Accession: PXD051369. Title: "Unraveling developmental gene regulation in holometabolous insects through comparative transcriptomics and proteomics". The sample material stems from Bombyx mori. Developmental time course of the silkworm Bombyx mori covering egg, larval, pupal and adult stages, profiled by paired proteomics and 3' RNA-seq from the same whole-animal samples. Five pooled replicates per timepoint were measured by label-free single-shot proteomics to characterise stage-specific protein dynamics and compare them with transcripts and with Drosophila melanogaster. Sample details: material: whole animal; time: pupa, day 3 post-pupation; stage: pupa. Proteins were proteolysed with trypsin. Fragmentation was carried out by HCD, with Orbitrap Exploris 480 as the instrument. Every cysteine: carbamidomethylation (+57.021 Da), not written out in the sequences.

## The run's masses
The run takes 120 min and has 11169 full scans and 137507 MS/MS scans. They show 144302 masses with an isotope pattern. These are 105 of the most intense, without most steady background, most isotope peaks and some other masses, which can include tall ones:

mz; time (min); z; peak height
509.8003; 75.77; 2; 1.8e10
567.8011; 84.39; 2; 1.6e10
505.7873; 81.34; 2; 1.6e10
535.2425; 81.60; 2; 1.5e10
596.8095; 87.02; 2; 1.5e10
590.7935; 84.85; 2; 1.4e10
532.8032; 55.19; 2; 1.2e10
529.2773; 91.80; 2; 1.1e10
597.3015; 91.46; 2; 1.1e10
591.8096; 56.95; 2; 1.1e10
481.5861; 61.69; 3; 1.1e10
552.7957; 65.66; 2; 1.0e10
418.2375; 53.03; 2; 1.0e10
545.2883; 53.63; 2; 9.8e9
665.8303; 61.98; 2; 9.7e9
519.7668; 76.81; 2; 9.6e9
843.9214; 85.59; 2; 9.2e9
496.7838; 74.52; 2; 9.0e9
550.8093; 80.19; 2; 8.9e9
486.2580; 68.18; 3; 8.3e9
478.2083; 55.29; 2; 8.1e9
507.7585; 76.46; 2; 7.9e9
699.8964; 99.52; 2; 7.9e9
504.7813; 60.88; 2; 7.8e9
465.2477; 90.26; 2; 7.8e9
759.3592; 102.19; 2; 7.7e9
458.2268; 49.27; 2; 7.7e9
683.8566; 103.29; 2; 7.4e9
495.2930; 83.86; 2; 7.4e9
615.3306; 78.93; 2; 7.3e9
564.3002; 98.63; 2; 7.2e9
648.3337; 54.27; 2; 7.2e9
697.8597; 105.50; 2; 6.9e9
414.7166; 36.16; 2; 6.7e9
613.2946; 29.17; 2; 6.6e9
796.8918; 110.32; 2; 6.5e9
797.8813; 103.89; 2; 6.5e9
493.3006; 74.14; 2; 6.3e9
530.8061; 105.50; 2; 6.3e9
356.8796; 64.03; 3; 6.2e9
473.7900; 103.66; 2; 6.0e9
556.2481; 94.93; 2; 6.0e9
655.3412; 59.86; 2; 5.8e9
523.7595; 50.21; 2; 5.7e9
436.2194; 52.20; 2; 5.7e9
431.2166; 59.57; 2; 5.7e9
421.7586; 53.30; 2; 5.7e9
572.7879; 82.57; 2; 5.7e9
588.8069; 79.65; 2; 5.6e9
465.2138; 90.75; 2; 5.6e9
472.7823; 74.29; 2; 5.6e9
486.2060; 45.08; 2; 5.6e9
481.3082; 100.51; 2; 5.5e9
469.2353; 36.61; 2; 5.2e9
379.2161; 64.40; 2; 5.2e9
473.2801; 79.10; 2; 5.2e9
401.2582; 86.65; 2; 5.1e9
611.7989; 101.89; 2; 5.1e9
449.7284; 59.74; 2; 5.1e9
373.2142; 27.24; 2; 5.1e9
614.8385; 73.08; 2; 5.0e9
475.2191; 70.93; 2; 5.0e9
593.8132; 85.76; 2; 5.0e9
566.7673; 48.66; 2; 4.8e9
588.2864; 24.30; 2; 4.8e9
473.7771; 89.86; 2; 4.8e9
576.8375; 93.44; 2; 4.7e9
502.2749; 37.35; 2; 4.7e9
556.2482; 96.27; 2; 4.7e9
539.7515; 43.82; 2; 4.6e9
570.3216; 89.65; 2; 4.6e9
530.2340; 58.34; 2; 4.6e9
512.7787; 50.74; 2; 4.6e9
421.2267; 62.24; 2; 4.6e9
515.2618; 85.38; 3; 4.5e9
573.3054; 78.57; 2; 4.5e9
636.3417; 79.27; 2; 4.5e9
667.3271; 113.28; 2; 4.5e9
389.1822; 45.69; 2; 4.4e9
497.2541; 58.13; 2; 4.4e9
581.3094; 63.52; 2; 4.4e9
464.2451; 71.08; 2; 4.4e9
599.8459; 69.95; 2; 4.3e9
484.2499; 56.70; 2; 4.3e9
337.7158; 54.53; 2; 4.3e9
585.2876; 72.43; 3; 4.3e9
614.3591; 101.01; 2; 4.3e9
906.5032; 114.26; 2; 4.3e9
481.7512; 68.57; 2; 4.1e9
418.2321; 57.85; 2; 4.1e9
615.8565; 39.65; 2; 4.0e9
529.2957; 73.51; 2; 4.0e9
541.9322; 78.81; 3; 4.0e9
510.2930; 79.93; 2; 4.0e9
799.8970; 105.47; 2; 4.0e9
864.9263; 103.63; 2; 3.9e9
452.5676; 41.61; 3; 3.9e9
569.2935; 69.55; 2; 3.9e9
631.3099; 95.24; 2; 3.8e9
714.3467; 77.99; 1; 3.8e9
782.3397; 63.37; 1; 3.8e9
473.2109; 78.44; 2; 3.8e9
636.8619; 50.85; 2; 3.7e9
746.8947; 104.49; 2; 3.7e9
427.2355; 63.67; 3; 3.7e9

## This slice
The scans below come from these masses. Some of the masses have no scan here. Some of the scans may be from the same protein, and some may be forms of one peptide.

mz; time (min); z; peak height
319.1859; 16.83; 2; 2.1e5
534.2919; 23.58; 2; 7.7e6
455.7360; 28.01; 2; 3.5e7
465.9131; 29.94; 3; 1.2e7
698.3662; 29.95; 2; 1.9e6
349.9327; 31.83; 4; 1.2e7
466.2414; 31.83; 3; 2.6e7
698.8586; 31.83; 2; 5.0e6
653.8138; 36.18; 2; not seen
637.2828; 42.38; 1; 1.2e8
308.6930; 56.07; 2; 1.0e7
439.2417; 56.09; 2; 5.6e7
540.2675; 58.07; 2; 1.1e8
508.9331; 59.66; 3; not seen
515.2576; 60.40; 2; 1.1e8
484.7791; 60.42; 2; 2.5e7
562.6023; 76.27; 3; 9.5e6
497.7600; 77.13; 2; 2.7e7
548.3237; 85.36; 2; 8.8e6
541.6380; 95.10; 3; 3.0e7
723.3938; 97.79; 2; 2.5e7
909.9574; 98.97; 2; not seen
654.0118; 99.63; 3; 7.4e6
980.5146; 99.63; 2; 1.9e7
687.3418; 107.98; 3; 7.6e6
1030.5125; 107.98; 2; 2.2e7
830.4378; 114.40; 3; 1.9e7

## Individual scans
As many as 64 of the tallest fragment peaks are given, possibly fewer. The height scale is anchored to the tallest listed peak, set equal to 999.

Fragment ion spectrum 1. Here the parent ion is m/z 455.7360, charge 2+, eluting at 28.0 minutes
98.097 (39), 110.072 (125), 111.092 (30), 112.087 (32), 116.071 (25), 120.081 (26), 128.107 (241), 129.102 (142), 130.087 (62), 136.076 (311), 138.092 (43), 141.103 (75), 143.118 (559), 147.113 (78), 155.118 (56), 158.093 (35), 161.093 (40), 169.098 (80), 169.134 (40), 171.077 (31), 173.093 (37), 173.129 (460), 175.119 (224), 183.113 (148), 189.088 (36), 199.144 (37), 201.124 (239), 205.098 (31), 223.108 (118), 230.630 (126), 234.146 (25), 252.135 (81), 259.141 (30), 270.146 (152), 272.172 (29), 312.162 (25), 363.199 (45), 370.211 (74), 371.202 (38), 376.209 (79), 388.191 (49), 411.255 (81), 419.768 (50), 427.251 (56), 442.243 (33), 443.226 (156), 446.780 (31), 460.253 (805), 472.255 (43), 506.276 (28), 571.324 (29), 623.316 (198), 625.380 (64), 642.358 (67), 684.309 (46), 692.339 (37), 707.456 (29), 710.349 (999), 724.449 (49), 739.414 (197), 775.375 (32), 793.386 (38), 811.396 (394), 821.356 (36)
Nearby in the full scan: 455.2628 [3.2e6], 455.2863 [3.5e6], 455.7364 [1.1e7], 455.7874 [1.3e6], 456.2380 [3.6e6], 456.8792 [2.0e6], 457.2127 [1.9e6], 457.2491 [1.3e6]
Leading candidate: VTSYPSTR
Confidence: very strong
Ion assignments: 112.09 [immonium R-NH3]; 136.08 [immonium Y]; 158.09 [y1-NH3]; 161.09 [internal TS-CO]; 171.08 [internal TS-H2O]; 173.13 [a2]; 175.12 [y1]; 183.11 [b2-H2O]; 189.09 [internal TS]; 201.12 [b2]; 230.63 [y4++]; 259.14 [y2-NH3]; 270.15 [b3-H2O]; 312.16 [y5++]; 363.20 [y3]; 442.24 [y4-H2O]; 443.23 [y4-NH3]; 460.25 [y4]; 623.32 [y5]; 692.34 [y6-H2O]; 710.35 [y6]; 793.39 [y7-H2O]; 811.40 [y7]

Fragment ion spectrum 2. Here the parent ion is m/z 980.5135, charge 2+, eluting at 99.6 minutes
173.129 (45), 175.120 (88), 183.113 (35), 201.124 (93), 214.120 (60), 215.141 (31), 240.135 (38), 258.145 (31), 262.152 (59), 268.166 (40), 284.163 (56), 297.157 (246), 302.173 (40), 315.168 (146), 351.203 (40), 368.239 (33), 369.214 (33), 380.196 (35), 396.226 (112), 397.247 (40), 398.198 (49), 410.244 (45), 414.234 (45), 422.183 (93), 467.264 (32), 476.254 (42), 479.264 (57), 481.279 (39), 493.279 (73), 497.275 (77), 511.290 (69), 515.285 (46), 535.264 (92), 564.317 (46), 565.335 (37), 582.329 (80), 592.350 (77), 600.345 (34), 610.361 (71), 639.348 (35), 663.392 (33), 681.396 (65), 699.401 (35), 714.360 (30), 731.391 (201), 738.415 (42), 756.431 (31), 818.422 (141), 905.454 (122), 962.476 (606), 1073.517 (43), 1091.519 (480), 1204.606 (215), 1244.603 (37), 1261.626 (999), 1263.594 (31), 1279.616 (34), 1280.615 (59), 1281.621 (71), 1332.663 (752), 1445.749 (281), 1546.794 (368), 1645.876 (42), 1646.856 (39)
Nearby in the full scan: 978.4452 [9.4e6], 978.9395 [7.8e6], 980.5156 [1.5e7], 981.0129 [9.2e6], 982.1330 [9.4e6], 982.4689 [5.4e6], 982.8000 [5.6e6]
Leading candidate: GGVTVTLAGLEGSSPVLCSR
Confidence: very strong
Ion assignments: 173.13 [internal VT-CO]; 175.12 [y1]; 183.11 [internal VT-H2O]; 201.12 [internal VT]; 214.12 [b3]; 215.14 [internal TL]; 240.14 [internal GVT-H2O]; 258.15 [internal GVT]; 262.15 [y2]; 284.16 [internal SPV]; 297.16 [b4-H2O]; 302.17 [internal TVT]; 315.17 [b4]; 396.23 [b5-H2O]; 397.25 [internal SPVL]; 414.23 [b5]; 422.18 [y3]; 497.28 [b6-H2O]; 515.29 [b6]; 535.26 [y4]; 610.36 [b7-H2O]; 681.40 [b8-H2O]; 699.40 [b8]; 714.36 [y6-NH3]; 731.39 [y6]; 738.42 [b9-H2O]; 756.43 [b9]; 818.42 [y7]; 905.45 [y8]; 962.48 [y9]; 1073.52 [y10-H2O]; 1091.52 [y10]; 1204.61 [y11]; 1244.60 [y12-NH3]; 1261.63 [y12]; 1332.66 [y13]; 1445.75 [y14]; 1546.79 [y15]; 1645.88 [y16]

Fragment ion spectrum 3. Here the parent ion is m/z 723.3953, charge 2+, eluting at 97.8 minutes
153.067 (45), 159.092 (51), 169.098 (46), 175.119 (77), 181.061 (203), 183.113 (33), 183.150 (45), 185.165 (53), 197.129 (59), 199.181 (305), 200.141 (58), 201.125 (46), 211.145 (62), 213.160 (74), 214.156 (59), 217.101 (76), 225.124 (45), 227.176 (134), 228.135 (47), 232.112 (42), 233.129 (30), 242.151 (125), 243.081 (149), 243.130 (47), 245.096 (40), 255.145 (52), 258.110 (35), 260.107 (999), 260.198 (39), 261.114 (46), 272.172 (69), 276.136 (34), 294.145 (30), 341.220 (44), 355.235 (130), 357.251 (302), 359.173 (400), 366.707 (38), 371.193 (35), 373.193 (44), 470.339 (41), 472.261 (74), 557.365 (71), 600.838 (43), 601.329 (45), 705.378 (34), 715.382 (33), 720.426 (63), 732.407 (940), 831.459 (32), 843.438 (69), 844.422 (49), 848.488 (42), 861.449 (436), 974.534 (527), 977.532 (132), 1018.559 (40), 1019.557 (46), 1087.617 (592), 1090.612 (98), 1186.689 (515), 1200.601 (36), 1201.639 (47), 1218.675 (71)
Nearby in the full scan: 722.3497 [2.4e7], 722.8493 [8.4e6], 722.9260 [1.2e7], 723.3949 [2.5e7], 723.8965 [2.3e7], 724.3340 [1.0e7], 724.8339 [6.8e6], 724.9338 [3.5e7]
Leading candidate: MQVLLEPYISPR
Confidence: very strong
Ion assignments: 175.12 [y1]; 183.11 [internal IS-H2O]; 185.17 [internal VL-CO]; 199.18 [internal LL-CO]; 200.14 [internal QV-CO]; 201.13 [internal IS]; 213.16 [internal VL]; 227.18 [internal LL]; 228.14 [internal QV]; 232.11 [a2]; 243.08 [b2-NH3]; 255.15 [y2-NH3]; 260.11 [b2]; 272.17 [y2]; 341.22 [internal QVL]; 359.17 [b3]; 366.71 [y6++]; 472.26 [b4]; 715.38 [y6-NH3]; 732.41 [y6]; 843.44 [y7-H2O]; 844.42 [y7-NH3]; 861.45 [y7]; 974.53 [y8]; 1087.62 [y9]; 1186.69 [y10]

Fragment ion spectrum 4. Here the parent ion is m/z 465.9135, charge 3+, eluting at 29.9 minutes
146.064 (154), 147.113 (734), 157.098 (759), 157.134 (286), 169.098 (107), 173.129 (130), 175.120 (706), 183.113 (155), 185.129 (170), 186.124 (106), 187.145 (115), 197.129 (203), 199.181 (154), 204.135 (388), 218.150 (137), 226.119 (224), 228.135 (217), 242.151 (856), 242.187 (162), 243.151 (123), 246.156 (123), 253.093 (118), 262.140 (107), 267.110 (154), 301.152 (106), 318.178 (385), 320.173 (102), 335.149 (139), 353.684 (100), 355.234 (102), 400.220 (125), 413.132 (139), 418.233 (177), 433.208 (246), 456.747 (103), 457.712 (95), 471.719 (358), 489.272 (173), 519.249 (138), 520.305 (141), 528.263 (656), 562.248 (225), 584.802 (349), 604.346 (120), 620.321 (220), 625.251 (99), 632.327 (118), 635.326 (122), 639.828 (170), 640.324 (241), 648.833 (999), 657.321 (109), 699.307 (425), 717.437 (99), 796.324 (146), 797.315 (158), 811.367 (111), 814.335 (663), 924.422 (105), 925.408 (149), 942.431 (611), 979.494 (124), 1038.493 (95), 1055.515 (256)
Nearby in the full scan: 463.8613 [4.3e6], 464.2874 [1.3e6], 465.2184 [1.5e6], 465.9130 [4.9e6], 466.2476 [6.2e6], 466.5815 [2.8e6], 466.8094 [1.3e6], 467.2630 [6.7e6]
Leading candidate: VGALLKDHEDNGK
Confidence: very strong
Ion assignments: 147.11 [y1]; 157.10 [b2]; 157.13 [internal AL-CO]; 185.13 [internal AL]; 186.12 [y2-H2O]; 204.14 [y2]; 228.14 [b3]; 242.15 [internal GAL]; 242.19 [internal LK]; 253.09 [internal DH]; 267.11 [internal HE]; 301.15 [y3-NH3]; 318.18 [y3]; 355.23 [internal GALL]; 433.21 [y4]; 471.72 [y8++]; 528.26 [y9++]; 562.25 [y5]; 584.80 [y10++]; 620.32 [y11++]; 639.83 [y12-H2O++]; 640.32 [y12-NH3++]; 648.83 [y12++]; 699.31 [y6]; 796.32 [y7-H2O]; 797.32 [y7-NH3]; 814.34 [y7]; 924.42 [y8-H2O]; 925.41 [y8-NH3]; 942.43 [y8]; 1038.49 [y9-NH3]; 1055.52 [y9]

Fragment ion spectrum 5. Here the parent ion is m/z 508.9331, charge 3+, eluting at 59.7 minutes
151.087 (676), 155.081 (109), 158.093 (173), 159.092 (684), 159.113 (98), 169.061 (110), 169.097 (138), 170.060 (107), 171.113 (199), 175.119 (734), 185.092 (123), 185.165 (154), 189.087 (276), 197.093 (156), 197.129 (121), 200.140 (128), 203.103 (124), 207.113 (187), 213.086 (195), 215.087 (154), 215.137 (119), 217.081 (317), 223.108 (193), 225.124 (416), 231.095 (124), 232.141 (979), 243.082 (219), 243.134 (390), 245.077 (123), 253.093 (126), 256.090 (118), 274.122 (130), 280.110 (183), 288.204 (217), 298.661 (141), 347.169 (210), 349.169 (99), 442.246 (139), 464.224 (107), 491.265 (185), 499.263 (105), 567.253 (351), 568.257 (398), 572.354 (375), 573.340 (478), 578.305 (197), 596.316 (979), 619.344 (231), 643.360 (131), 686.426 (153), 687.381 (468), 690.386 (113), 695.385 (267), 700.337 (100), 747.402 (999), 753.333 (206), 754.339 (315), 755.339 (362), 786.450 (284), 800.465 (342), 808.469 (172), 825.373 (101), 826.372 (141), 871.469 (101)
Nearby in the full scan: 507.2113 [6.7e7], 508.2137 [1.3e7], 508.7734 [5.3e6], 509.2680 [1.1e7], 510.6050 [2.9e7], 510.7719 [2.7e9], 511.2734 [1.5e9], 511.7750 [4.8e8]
Leading candidate: VADSASWIVPGHGTK
Confidence: strong
Ion assignments: 159.09 [immonium W]; 171.11 [b2]; 298.66 [y6++]; 442.25 [y4]; 499.26 [y5]; 578.31 [y6-H2O]; 596.32 [y6]; 695.39 [y7]; 808.47 [y8]

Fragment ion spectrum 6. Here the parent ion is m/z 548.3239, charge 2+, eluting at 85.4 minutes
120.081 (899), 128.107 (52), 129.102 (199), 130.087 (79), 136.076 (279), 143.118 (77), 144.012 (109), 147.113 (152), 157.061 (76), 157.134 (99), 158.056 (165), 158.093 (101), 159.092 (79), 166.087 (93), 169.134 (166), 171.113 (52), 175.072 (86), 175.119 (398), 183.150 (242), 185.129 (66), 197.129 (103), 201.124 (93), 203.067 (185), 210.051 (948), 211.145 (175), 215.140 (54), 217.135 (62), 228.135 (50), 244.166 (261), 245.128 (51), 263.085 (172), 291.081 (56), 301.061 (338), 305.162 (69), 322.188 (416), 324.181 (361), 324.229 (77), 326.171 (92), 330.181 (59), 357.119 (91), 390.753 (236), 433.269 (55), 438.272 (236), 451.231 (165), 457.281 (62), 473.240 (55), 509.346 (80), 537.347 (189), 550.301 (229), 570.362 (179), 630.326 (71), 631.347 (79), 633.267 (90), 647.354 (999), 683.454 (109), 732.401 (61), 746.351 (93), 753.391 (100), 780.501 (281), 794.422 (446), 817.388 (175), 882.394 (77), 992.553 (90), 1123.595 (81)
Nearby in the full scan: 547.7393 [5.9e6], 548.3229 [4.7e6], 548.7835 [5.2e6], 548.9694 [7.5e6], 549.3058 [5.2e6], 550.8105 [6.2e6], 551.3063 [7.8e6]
Leading candidate: SDLPIINVPK
Confidence: strong
Ion assignments: 129.10 [y1-H2O]; 130.09 [y1-NH3]; 147.11 [y1]; 175.07 [a2]; 203.07 [b2]; 244.17 [y2]; 390.75 [y7++]; 457.28 [y4]; 570.36 [y5]; 683.45 [y6]; 780.50 [y7]

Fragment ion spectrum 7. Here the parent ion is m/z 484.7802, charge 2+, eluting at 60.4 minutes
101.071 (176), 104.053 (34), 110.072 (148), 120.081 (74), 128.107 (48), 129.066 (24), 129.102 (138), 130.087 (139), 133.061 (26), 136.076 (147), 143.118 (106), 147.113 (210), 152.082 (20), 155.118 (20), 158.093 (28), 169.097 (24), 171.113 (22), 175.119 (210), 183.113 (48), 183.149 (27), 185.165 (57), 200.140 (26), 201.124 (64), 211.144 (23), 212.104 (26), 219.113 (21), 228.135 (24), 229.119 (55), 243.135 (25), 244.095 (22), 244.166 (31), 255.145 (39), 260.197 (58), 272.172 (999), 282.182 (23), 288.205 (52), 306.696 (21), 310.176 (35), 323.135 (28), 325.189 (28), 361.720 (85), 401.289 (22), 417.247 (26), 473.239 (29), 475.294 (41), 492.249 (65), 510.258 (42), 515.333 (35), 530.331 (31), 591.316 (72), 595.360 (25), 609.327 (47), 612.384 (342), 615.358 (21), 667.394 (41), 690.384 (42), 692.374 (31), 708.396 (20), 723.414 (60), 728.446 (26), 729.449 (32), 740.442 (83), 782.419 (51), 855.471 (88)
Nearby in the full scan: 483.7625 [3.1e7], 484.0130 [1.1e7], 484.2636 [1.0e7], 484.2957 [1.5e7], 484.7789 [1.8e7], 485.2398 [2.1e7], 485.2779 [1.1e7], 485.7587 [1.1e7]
Leading candidate: LDQPNLLR
Confidence: very strong
Ion assignments: 101.07 [immonium Q]; 158.09 [y1-NH3]; 175.12 [y1]; 201.12 [a2]; 229.12 [b2]; 288.21 [y2]; 306.70 [y5++]; 325.19 [internal PNL]; 401.29 [y3]; 515.33 [y4]; 595.36 [y5-NH3]; 612.38 [y5]; 723.41 [y6-NH3]; 740.44 [y6]; 855.47 [y7]

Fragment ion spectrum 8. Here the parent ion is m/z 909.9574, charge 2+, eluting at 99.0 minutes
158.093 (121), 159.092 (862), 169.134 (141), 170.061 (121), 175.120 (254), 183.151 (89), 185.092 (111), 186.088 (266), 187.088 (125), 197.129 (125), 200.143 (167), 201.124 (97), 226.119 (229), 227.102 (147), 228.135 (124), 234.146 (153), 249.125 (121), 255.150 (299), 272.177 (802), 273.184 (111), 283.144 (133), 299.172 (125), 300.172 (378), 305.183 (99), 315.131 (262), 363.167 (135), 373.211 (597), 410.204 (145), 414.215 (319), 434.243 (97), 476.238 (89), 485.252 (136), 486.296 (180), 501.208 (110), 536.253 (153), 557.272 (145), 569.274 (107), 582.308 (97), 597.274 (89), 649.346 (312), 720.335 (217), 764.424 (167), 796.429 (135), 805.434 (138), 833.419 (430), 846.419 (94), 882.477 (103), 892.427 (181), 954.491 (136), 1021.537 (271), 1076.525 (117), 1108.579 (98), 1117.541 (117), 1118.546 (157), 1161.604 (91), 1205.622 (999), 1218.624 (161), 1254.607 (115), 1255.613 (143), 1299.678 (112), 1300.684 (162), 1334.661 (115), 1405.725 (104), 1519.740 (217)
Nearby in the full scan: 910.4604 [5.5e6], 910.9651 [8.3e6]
Leading candidate: WLNAEPSPQFYLPEK
Confidence: very strong
Ion assignments: 158.09 [internal NA-CO]; 159.09 [immonium W]; 185.09 [internal PS]; 186.09 [internal NA]; 226.12 [internal PQ]; 227.10 [internal EP]; 228.14 [internal LN]; 272.18 [a2]; 299.17 [internal LNA]; 300.17 [b2]; 315.13 [internal NAE]; 373.21 [y3]; 410.20 [internal PSPQ]; 414.22 [b3]; 485.25 [b4]; 486.30 [y4]; 536.25 [internal PQFY]; 557.27 [internal PSPQF]; 597.27 [b5-NH3]; 649.35 [y5]; 720.34 [internal PSPQFY]; 796.43 [y6]; 1021.54 [y8]; 1108.58 [y9]; 1205.62 [y10]; 1334.66 [y11]; 1405.73 [y12]; 1519.74 [y13]

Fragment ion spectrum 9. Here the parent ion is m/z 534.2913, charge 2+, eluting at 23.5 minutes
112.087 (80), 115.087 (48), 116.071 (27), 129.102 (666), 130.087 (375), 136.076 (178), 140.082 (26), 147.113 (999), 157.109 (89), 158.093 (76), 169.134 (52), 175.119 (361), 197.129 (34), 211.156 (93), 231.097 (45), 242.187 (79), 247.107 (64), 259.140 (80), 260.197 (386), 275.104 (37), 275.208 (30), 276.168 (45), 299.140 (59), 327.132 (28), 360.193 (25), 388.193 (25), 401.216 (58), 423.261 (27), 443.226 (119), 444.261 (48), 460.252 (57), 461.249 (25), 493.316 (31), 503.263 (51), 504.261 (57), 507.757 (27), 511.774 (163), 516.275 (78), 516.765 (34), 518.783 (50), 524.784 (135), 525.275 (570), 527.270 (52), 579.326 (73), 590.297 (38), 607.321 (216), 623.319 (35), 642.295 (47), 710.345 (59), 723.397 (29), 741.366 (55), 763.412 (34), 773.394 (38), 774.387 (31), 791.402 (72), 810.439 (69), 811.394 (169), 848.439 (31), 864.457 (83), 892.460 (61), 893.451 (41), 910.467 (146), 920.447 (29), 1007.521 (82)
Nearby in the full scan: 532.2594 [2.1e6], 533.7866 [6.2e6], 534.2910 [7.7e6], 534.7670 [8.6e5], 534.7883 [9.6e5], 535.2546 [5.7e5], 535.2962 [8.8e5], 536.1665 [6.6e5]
Leading candidate: RVTSYPSTR at M+1
Confidence: strong
Ion assignments: 112.09 [immonium R-NH3]; 136.08 [immonium Y]; 157.11 [y1-H2O]; 158.09 [y1-NH3]; 175.12 [y1]; 259.14 [y2-NH3]; 276.17 [y2]; 443.23 [y4-NH3]; 444.26 [b4]; 460.25 [y4]; 524.78 [p-H2O++]; 525.28 [p-NH3++]; 579.33 [a5]; 590.30 [b5-NH3]; 607.32 [b5]; 623.32 [y5]; 710.35 [y6]; 763.41 [a7]; 773.39 [b7-H2O]; 774.39 [b7-NH3]; 791.40 [b7]; 811.39 [y7]; 864.46 [a8]; 892.46 [b8]; 893.45 [y8-NH3]; 910.47 [y8]

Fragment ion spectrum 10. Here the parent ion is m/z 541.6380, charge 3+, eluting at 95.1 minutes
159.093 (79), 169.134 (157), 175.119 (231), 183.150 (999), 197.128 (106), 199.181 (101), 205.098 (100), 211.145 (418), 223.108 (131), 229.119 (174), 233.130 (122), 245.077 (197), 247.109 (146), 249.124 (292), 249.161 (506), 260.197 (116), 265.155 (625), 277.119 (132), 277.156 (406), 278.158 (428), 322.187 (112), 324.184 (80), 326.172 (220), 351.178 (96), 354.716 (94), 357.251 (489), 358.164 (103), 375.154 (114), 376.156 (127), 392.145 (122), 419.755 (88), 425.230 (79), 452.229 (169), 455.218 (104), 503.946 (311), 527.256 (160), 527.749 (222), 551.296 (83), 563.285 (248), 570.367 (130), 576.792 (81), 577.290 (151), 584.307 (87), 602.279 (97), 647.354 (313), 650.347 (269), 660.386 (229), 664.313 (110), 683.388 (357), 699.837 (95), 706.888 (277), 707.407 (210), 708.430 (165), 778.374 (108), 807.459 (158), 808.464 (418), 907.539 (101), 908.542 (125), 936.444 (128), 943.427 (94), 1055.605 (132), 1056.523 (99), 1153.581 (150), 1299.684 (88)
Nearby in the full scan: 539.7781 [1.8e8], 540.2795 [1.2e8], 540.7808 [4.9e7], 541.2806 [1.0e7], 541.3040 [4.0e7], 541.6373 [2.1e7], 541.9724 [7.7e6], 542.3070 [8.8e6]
Leading candidate: unidentified

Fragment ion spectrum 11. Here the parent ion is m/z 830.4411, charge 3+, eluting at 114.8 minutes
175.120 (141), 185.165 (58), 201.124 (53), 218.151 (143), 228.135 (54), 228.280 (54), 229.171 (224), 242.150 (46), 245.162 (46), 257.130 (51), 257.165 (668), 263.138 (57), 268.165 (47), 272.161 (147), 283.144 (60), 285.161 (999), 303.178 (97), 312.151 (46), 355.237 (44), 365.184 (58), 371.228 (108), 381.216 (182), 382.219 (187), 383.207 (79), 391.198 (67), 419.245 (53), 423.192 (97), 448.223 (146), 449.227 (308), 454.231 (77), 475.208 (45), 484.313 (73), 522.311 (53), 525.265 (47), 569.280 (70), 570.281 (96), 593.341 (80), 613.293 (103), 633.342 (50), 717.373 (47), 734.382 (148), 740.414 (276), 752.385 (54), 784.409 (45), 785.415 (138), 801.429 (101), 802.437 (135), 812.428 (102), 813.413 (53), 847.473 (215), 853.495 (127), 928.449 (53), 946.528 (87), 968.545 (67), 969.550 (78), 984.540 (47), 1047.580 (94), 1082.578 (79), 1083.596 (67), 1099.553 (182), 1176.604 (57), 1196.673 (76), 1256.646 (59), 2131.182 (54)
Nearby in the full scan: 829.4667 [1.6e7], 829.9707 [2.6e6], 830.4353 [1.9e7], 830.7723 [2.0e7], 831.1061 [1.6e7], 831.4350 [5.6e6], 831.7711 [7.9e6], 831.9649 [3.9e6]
Leading candidate: SALVILAQGAEEMETVITVDMLR
Confidence: strong
Ion assignments: 175.12 [y1]; 272.16 [b3]; 371.23 [b4]; 419.25 [y3]; 484.31 [b5]; 633.34 [y5]; 717.37 [y6-NH3]; 734.38 [y6]; 801.43 [y22+++]; 847.47 [y7]; 946.53 [y8]; 1047.58 [y9]

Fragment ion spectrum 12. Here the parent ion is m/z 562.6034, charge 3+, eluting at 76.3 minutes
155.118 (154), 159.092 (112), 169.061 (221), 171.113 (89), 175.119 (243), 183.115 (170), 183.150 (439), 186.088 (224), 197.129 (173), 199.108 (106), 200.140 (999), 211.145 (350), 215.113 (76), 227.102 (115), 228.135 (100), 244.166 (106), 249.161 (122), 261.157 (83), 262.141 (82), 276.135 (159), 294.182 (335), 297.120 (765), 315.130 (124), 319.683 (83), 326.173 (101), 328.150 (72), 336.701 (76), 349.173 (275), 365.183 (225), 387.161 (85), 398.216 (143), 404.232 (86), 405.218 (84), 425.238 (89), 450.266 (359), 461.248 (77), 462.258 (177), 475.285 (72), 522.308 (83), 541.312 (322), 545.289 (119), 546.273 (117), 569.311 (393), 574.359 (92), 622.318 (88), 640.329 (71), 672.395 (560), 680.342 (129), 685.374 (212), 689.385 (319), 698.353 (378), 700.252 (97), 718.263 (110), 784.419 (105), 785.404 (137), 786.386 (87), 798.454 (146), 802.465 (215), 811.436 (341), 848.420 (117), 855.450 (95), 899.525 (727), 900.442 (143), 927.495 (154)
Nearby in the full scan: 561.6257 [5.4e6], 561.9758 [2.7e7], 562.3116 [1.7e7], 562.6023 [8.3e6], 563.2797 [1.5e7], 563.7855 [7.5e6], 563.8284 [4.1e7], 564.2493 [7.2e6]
Leading candidate: unknown

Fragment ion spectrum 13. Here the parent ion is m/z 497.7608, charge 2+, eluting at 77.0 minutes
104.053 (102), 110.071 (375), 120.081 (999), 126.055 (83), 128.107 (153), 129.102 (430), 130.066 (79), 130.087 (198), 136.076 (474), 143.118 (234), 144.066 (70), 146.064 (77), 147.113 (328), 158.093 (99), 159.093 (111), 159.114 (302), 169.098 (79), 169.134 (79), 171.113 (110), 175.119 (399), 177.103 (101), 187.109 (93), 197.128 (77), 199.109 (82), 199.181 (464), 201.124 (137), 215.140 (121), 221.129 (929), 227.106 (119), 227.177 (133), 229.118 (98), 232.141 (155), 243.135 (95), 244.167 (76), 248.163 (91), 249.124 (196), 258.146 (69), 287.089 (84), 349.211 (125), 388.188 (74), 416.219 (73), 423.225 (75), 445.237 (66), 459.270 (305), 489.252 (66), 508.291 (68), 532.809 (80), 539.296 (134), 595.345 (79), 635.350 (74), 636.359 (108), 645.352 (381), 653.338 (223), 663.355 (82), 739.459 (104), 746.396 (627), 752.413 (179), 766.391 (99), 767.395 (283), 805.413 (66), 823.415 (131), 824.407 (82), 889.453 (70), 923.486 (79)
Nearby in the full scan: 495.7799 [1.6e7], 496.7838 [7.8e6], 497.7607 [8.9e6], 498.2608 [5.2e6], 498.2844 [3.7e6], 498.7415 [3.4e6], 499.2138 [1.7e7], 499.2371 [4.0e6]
Leading candidate: TFTWGNLR
Confidence: moderate
Ion assignments: 120.08 [immonium F]; 158.09 [y1-NH3]; 159.09 [immonium W]; 175.12 [y1]; 221.13 [a2]; 249.12 [b2]; 459.27 [y4]; 489.25 [p-NH3++]; 645.35 [y5]; 746.40 [y6]

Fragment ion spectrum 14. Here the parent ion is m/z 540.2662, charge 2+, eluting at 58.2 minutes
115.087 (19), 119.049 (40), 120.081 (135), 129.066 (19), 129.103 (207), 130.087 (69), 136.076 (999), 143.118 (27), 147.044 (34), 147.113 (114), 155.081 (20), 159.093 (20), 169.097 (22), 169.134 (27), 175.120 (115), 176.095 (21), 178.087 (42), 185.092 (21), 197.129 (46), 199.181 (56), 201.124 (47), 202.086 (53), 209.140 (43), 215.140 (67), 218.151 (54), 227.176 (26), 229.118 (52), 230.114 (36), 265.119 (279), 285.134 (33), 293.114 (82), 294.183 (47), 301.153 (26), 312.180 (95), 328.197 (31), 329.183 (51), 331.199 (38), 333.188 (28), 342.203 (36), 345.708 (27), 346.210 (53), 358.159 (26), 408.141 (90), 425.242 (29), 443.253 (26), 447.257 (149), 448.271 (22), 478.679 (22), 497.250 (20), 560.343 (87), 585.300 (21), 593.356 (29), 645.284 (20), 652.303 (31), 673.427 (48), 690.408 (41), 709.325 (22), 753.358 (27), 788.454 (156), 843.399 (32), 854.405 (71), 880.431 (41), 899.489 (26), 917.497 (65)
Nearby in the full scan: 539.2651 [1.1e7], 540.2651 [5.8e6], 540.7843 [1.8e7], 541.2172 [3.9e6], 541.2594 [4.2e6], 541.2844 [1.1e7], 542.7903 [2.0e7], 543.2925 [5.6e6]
Leading candidate: unknown

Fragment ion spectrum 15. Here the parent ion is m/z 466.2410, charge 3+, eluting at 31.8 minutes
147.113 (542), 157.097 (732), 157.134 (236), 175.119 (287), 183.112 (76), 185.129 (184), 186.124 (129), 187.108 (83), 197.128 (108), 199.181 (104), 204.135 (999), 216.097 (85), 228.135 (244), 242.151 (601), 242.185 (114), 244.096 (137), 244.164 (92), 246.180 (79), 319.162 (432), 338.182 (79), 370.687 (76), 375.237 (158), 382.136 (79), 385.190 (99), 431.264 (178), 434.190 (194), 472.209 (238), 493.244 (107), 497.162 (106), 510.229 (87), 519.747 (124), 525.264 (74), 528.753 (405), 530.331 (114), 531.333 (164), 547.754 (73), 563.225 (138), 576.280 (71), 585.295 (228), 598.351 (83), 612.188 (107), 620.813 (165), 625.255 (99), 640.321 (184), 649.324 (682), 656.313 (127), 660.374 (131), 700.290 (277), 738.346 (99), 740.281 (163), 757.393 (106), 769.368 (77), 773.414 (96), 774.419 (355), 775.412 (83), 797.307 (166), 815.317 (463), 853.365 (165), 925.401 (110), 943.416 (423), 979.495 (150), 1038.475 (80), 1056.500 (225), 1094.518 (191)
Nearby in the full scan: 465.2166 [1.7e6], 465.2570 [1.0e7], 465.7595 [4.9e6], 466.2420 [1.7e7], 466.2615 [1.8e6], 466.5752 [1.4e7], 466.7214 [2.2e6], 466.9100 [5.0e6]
Compared with scan 4, the neutral mass is about 0.98 Da heavier. Shared peaks include that scan's b2, b3, y1 and y2. Shifted by that mass: that scan's y3 to 319.16, y4 to 434.19, y6 to 700.29, y7 to 815.32, y8 to 943.42.
Leading candidate: VGALLKDHEDN[Deamidated]GK
Confidence: very strong
Ion assignments: 147.11 [y1]; 157.10 [b2]; 157.13 [internal AL-CO]; 185.13 [internal AL]; 186.12 [y2-H2O]; 187.11 [y2-NH3]; 204.14 [y2]; 228.14 [b3]; 242.15 [internal GAL]; 242.19 [internal LK]; 319.16 [y3]; 382.14 [internal DHE]; 434.19 [y4]; 472.21 [y8++]; 497.16 [internal DHED]; 510.23 [internal KDHE]; 519.75 [y9-H2O++]; 528.75 [y9++]; 585.30 [y10++]; 620.81 [y11++]; 640.32 [y12-H2O++]; 649.32 [y12++]; 700.29 [y6]; 797.31 [y7-H2O]; 815.32 [y7]; 925.40 [y8-H2O]; 943.42 [y8]; 1056.50 [y9]

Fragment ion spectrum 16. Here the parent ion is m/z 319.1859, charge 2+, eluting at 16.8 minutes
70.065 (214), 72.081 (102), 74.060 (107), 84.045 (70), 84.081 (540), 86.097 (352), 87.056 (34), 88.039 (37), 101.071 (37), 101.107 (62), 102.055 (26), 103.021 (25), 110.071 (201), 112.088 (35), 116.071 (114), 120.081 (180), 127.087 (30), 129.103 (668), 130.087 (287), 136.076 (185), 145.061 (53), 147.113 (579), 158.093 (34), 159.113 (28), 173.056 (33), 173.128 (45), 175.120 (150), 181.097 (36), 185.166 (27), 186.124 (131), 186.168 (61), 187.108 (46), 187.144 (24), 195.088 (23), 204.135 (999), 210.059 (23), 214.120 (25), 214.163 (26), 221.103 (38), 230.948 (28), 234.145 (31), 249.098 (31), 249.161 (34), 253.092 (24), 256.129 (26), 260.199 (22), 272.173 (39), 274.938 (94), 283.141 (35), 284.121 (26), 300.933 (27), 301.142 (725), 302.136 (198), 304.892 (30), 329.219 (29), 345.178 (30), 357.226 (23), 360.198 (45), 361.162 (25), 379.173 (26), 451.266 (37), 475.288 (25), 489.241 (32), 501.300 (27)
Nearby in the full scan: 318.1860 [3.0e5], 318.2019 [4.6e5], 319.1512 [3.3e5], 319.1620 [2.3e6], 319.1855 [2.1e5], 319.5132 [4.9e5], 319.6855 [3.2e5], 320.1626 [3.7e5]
Leading candidate: unassigned

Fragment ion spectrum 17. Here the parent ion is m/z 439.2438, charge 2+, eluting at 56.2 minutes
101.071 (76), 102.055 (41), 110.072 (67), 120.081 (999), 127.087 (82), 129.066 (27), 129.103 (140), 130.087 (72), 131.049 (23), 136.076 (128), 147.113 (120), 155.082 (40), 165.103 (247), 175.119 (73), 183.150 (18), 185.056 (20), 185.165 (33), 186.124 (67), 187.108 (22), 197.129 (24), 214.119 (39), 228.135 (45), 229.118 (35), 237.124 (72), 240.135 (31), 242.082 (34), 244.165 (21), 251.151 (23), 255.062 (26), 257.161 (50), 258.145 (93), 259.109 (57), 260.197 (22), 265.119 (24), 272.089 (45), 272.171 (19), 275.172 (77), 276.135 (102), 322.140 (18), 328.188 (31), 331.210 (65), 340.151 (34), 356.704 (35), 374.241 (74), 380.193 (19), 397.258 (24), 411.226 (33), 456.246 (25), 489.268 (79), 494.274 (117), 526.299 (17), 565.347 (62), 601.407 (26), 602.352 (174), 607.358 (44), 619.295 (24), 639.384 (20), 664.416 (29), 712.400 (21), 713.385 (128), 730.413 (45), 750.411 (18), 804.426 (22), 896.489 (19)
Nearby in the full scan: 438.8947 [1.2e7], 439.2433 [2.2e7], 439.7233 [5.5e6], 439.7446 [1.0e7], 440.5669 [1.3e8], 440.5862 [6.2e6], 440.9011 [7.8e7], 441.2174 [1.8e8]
Leading candidate: FQVEVQK
Confidence: very weak
Close rivals: QFVEVQK [very weak]
Ion assignments (best match): 101.07 [immonium Q]; 102.06 [immonium E]; 120.08 [immonium F]; 129.10 [y1-H2O]; 130.09 [y1-NH3]; 147.11 [y1]; 228.14 [internal QV]; 229.12 [internal VE]; 257.16 [y2-H2O]; 258.15 [y2-NH3]; 259.11 [b2-NH3]; 275.17 [y2]; 276.14 [b2]; 328.19 [internal VEV]; 356.70 [y6-H2O++]; 374.24 [y3]; 456.25 [internal QVEV]; 602.35 [y5]; 712.40 [y6-H2O]; 713.39 [y6-NH3]; 730.41 [y6]

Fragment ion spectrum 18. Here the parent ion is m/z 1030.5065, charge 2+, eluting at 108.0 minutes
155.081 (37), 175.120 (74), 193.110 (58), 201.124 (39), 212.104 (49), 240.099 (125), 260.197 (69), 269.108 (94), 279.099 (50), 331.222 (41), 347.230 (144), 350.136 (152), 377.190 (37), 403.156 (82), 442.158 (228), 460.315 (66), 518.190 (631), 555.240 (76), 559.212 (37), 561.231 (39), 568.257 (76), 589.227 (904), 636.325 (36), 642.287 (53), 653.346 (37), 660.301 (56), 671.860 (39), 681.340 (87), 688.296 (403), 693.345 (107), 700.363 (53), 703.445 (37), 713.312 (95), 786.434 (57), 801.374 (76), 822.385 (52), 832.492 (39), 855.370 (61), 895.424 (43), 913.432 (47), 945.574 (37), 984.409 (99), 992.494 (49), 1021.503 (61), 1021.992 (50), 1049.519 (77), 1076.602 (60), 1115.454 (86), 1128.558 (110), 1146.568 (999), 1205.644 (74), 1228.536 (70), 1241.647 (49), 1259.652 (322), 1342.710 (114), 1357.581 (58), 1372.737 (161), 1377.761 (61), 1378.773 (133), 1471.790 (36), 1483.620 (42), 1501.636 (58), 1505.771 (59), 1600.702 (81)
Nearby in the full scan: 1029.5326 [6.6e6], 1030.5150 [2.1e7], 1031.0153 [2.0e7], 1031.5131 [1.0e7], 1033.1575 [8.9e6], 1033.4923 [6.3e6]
Leading candidate: [Gln->pyro-Glu]-QQYDAVILPGGLEGSDSLSK
Confidence: strong
Ion assignments: 155.08 [internal PG]; 201.12 [internal SL]; 212.10 [a2]; 240.10 [b2]; 279.10 [internal YD]; 347.23 [y3]; 350.14 [internal YDA]; 518.19 [b4]; 561.23 [a5]; 589.23 [b5]; 636.33 [y6]; 660.30 [a6]; 688.30 [b6]; 693.35 [y7]; 801.37 [b7]; 822.39 [y8]; 992.49 [y10]; 1021.50 [p-H2O++]; 1049.52 [y11]; 1128.56 [y12-H2O]; 1146.57 [y12]; 1241.65 [y13-H2O]; 1259.65 [y13]; 1372.74 [y14]

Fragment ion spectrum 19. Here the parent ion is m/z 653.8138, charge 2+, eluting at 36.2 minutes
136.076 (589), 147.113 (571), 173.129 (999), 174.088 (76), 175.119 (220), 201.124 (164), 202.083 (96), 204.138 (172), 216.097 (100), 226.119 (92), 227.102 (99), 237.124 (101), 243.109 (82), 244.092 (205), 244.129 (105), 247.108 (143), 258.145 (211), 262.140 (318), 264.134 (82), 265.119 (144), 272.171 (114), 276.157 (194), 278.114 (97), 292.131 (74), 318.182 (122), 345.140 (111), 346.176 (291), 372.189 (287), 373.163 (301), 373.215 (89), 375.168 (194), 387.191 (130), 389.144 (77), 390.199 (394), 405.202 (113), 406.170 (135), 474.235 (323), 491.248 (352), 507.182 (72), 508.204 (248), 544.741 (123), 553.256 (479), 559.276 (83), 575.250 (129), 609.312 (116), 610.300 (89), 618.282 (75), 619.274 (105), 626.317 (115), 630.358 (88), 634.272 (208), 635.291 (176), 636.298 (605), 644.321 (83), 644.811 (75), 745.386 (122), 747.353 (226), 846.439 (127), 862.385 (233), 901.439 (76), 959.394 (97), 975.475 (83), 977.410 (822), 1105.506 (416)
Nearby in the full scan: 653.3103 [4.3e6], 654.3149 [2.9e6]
Leading candidate: SLKDDINDEEK at M+1
Confidence: very strong
Ion assignments: 147.11 [y1]; 173.13 [a2]; 201.12 [b2]; 244.13 [internal KD]; 258.15 [y2-H2O]; 276.16 [y2]; 387.19 [y3-H2O]; 405.20 [y3]; 544.74 [y9-NH3++]; 553.26 [y9++]; 559.28 [b5]; 634.27 [y5]; 644.81 [p-NH3++]; 747.35 [y6]; 862.39 [y7]; 901.44 [b8]; 959.39 [y8-H2O]; 977.41 [y8]; 1105.51 [y9]

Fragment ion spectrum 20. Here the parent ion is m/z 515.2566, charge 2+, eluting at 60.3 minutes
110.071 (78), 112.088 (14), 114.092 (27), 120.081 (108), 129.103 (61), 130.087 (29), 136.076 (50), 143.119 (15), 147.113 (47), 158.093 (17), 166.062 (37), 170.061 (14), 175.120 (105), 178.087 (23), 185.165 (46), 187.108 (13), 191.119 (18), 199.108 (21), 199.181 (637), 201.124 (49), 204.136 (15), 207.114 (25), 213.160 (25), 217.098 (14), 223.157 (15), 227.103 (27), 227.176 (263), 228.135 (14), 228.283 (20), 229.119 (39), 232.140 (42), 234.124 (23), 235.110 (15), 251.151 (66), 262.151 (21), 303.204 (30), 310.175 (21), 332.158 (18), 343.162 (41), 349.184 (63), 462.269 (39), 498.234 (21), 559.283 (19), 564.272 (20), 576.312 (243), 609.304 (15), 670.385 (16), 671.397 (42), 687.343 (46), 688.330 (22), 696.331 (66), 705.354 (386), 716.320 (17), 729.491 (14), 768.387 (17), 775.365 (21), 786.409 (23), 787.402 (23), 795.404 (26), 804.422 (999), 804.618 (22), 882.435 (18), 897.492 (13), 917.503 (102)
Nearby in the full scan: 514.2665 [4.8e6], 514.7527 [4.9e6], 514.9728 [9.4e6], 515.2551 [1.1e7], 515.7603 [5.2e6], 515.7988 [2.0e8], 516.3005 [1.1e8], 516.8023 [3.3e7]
Leading candidate: FSVSYVDGR
Confidence: strong
Ion assignments: 112.09 [immonium R-NH3]; 120.08 [immonium F]; 136.08 [immonium Y]; 158.09 [y1-NH3]; 175.12 [y1]; 207.11 [a2]; 217.10 [b2-H2O]; 232.14 [y2]; 235.11 [b2]; 609.30 [y5]; 696.33 [y6]; 795.40 [y7]; 882.44 [y8]
Another precursor seems to contribute: LIVENLSSR, 2+, precursor 515.80. Ions: 227.18 [b2]; 262.15 [y2]; 349.18 [y3]; 462.27 [y4]; 576.31 [y5]; 705.35 [y6]; 804.42 [y7]; 917.50 [y8]

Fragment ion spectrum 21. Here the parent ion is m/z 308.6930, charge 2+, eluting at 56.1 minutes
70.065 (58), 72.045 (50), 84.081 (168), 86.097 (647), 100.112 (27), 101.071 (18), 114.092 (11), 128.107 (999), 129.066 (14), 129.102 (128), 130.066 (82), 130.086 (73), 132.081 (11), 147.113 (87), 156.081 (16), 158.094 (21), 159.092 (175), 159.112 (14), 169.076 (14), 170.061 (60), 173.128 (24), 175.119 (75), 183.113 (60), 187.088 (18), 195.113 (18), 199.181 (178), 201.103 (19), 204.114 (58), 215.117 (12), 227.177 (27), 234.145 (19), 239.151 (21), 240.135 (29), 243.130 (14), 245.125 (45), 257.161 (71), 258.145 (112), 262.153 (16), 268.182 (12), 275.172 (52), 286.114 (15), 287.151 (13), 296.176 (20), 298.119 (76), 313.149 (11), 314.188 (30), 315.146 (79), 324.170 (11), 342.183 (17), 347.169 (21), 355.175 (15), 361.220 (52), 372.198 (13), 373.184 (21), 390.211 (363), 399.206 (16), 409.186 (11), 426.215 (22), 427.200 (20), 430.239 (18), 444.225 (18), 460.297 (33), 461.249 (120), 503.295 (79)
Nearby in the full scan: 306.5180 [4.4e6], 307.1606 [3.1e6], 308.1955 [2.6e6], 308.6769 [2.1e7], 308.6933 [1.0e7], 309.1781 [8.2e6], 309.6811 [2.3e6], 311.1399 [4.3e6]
Leading candidate: no reliable match

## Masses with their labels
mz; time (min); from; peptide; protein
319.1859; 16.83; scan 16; unknown; -
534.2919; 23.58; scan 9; RVTSYPSTR at M+1; DJ-1/PfpI domain-containing protein (A0A8R2GA95)
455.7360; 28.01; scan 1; VTSYPSTR; DJ-1/PfpI domain-containing protein (A0A8R2GA95)
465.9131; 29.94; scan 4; VGALLKDHEDNGK; DJ-1/PfpI domain-containing protein (A0A8R2GA95)
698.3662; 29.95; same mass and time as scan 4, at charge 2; VGALLKDHEDNGK; DJ-1/PfpI domain-containing protein (A0A8R2GA95)
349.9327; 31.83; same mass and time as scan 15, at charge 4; VGALLKDHEDN[Deamidated]GK; DJ-1/PfpI domain-containing protein (A0A8R2GA95)
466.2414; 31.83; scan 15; VGALLKDHEDN[Deamidated]GK; DJ-1/PfpI domain-containing protein (A0A8R2GA95)
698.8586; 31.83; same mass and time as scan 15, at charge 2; VGALLKDHEDN[Deamidated]GK; DJ-1/PfpI domain-containing protein (A0A8R2GA95)
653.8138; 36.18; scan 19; SLKDDINDEEK at M+1; Nardilysin (A0A8R2M1I9)
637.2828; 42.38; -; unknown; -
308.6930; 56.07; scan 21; unknown; -
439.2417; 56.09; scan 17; FQVEVQK (only a guess); -
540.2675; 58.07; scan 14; unknown; -
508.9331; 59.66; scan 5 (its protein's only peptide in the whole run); VADSASWIVPGHGTK; Metallo-beta-lactamase domain-containing protein 1 (A0A8R2C914) (rests on one peptide)
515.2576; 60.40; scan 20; FSVSYVDGR; Nardilysin (A0A8R2M1I9)
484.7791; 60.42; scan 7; LDQPNLLR; Nardilysin (A0A8R2M1I9)
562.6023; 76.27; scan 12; unknown; -
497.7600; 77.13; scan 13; TFTWGNLR (uncertain); Nardilysin (A0A8R2M1I9), if the peptide is right
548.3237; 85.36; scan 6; SDLPIINVPK; Nardilysin (A0A8R2M1I9)
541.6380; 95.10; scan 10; unknown; -
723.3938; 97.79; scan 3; MQVLLEPYISPR; Nardilysin (A0A8R2M1I9)
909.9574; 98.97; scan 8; WLNAEPSPQFYLPEK; Nardilysin (A0A8R2M1I9)
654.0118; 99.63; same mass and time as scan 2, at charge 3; GGVTVTLAGLEGSSPVLCSR; DJ-1/PfpI domain-containing protein (A0A8R2GA95)
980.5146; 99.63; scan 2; GGVTVTLAGLEGSSPVLCSR; DJ-1/PfpI domain-containing protein (A0A8R2GA95)
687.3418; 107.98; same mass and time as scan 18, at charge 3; [Gln->pyro-Glu]-QQYDAVILPGGLEGSDSLSK; DJ-1/PfpI domain-containing protein (A0A8R2GA95)
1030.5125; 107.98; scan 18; [Gln->pyro-Glu]-QQYDAVILPGGLEGSDSLSK; DJ-1/PfpI domain-containing protein (A0A8R2GA95)
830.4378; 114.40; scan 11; SALVILAQGAEEMETVITVDMLR; DJ-1/PfpI domain-containing protein (A0A8R2GA95)

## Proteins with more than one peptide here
- Scans 1, 2, 4, 9, 11, 15 and 18: 6 peptides of DJ-1/PfpI domain-containing protein (100422789, A0A8R2GA95). These scans cover residues 34-56, 58-77, 95-114, 118-130 and 152-160 of its 220 residues.
- Scans 3, 6, 7, 8, 19 and 20: 6 peptides of Nardilysin (A0A8R2M1I9). These scans cover residues 288-298, 585-599, 663-670, 806-817, 973-981 and 1131-1140 of its 1146 residues. Scan 13 may belong here too.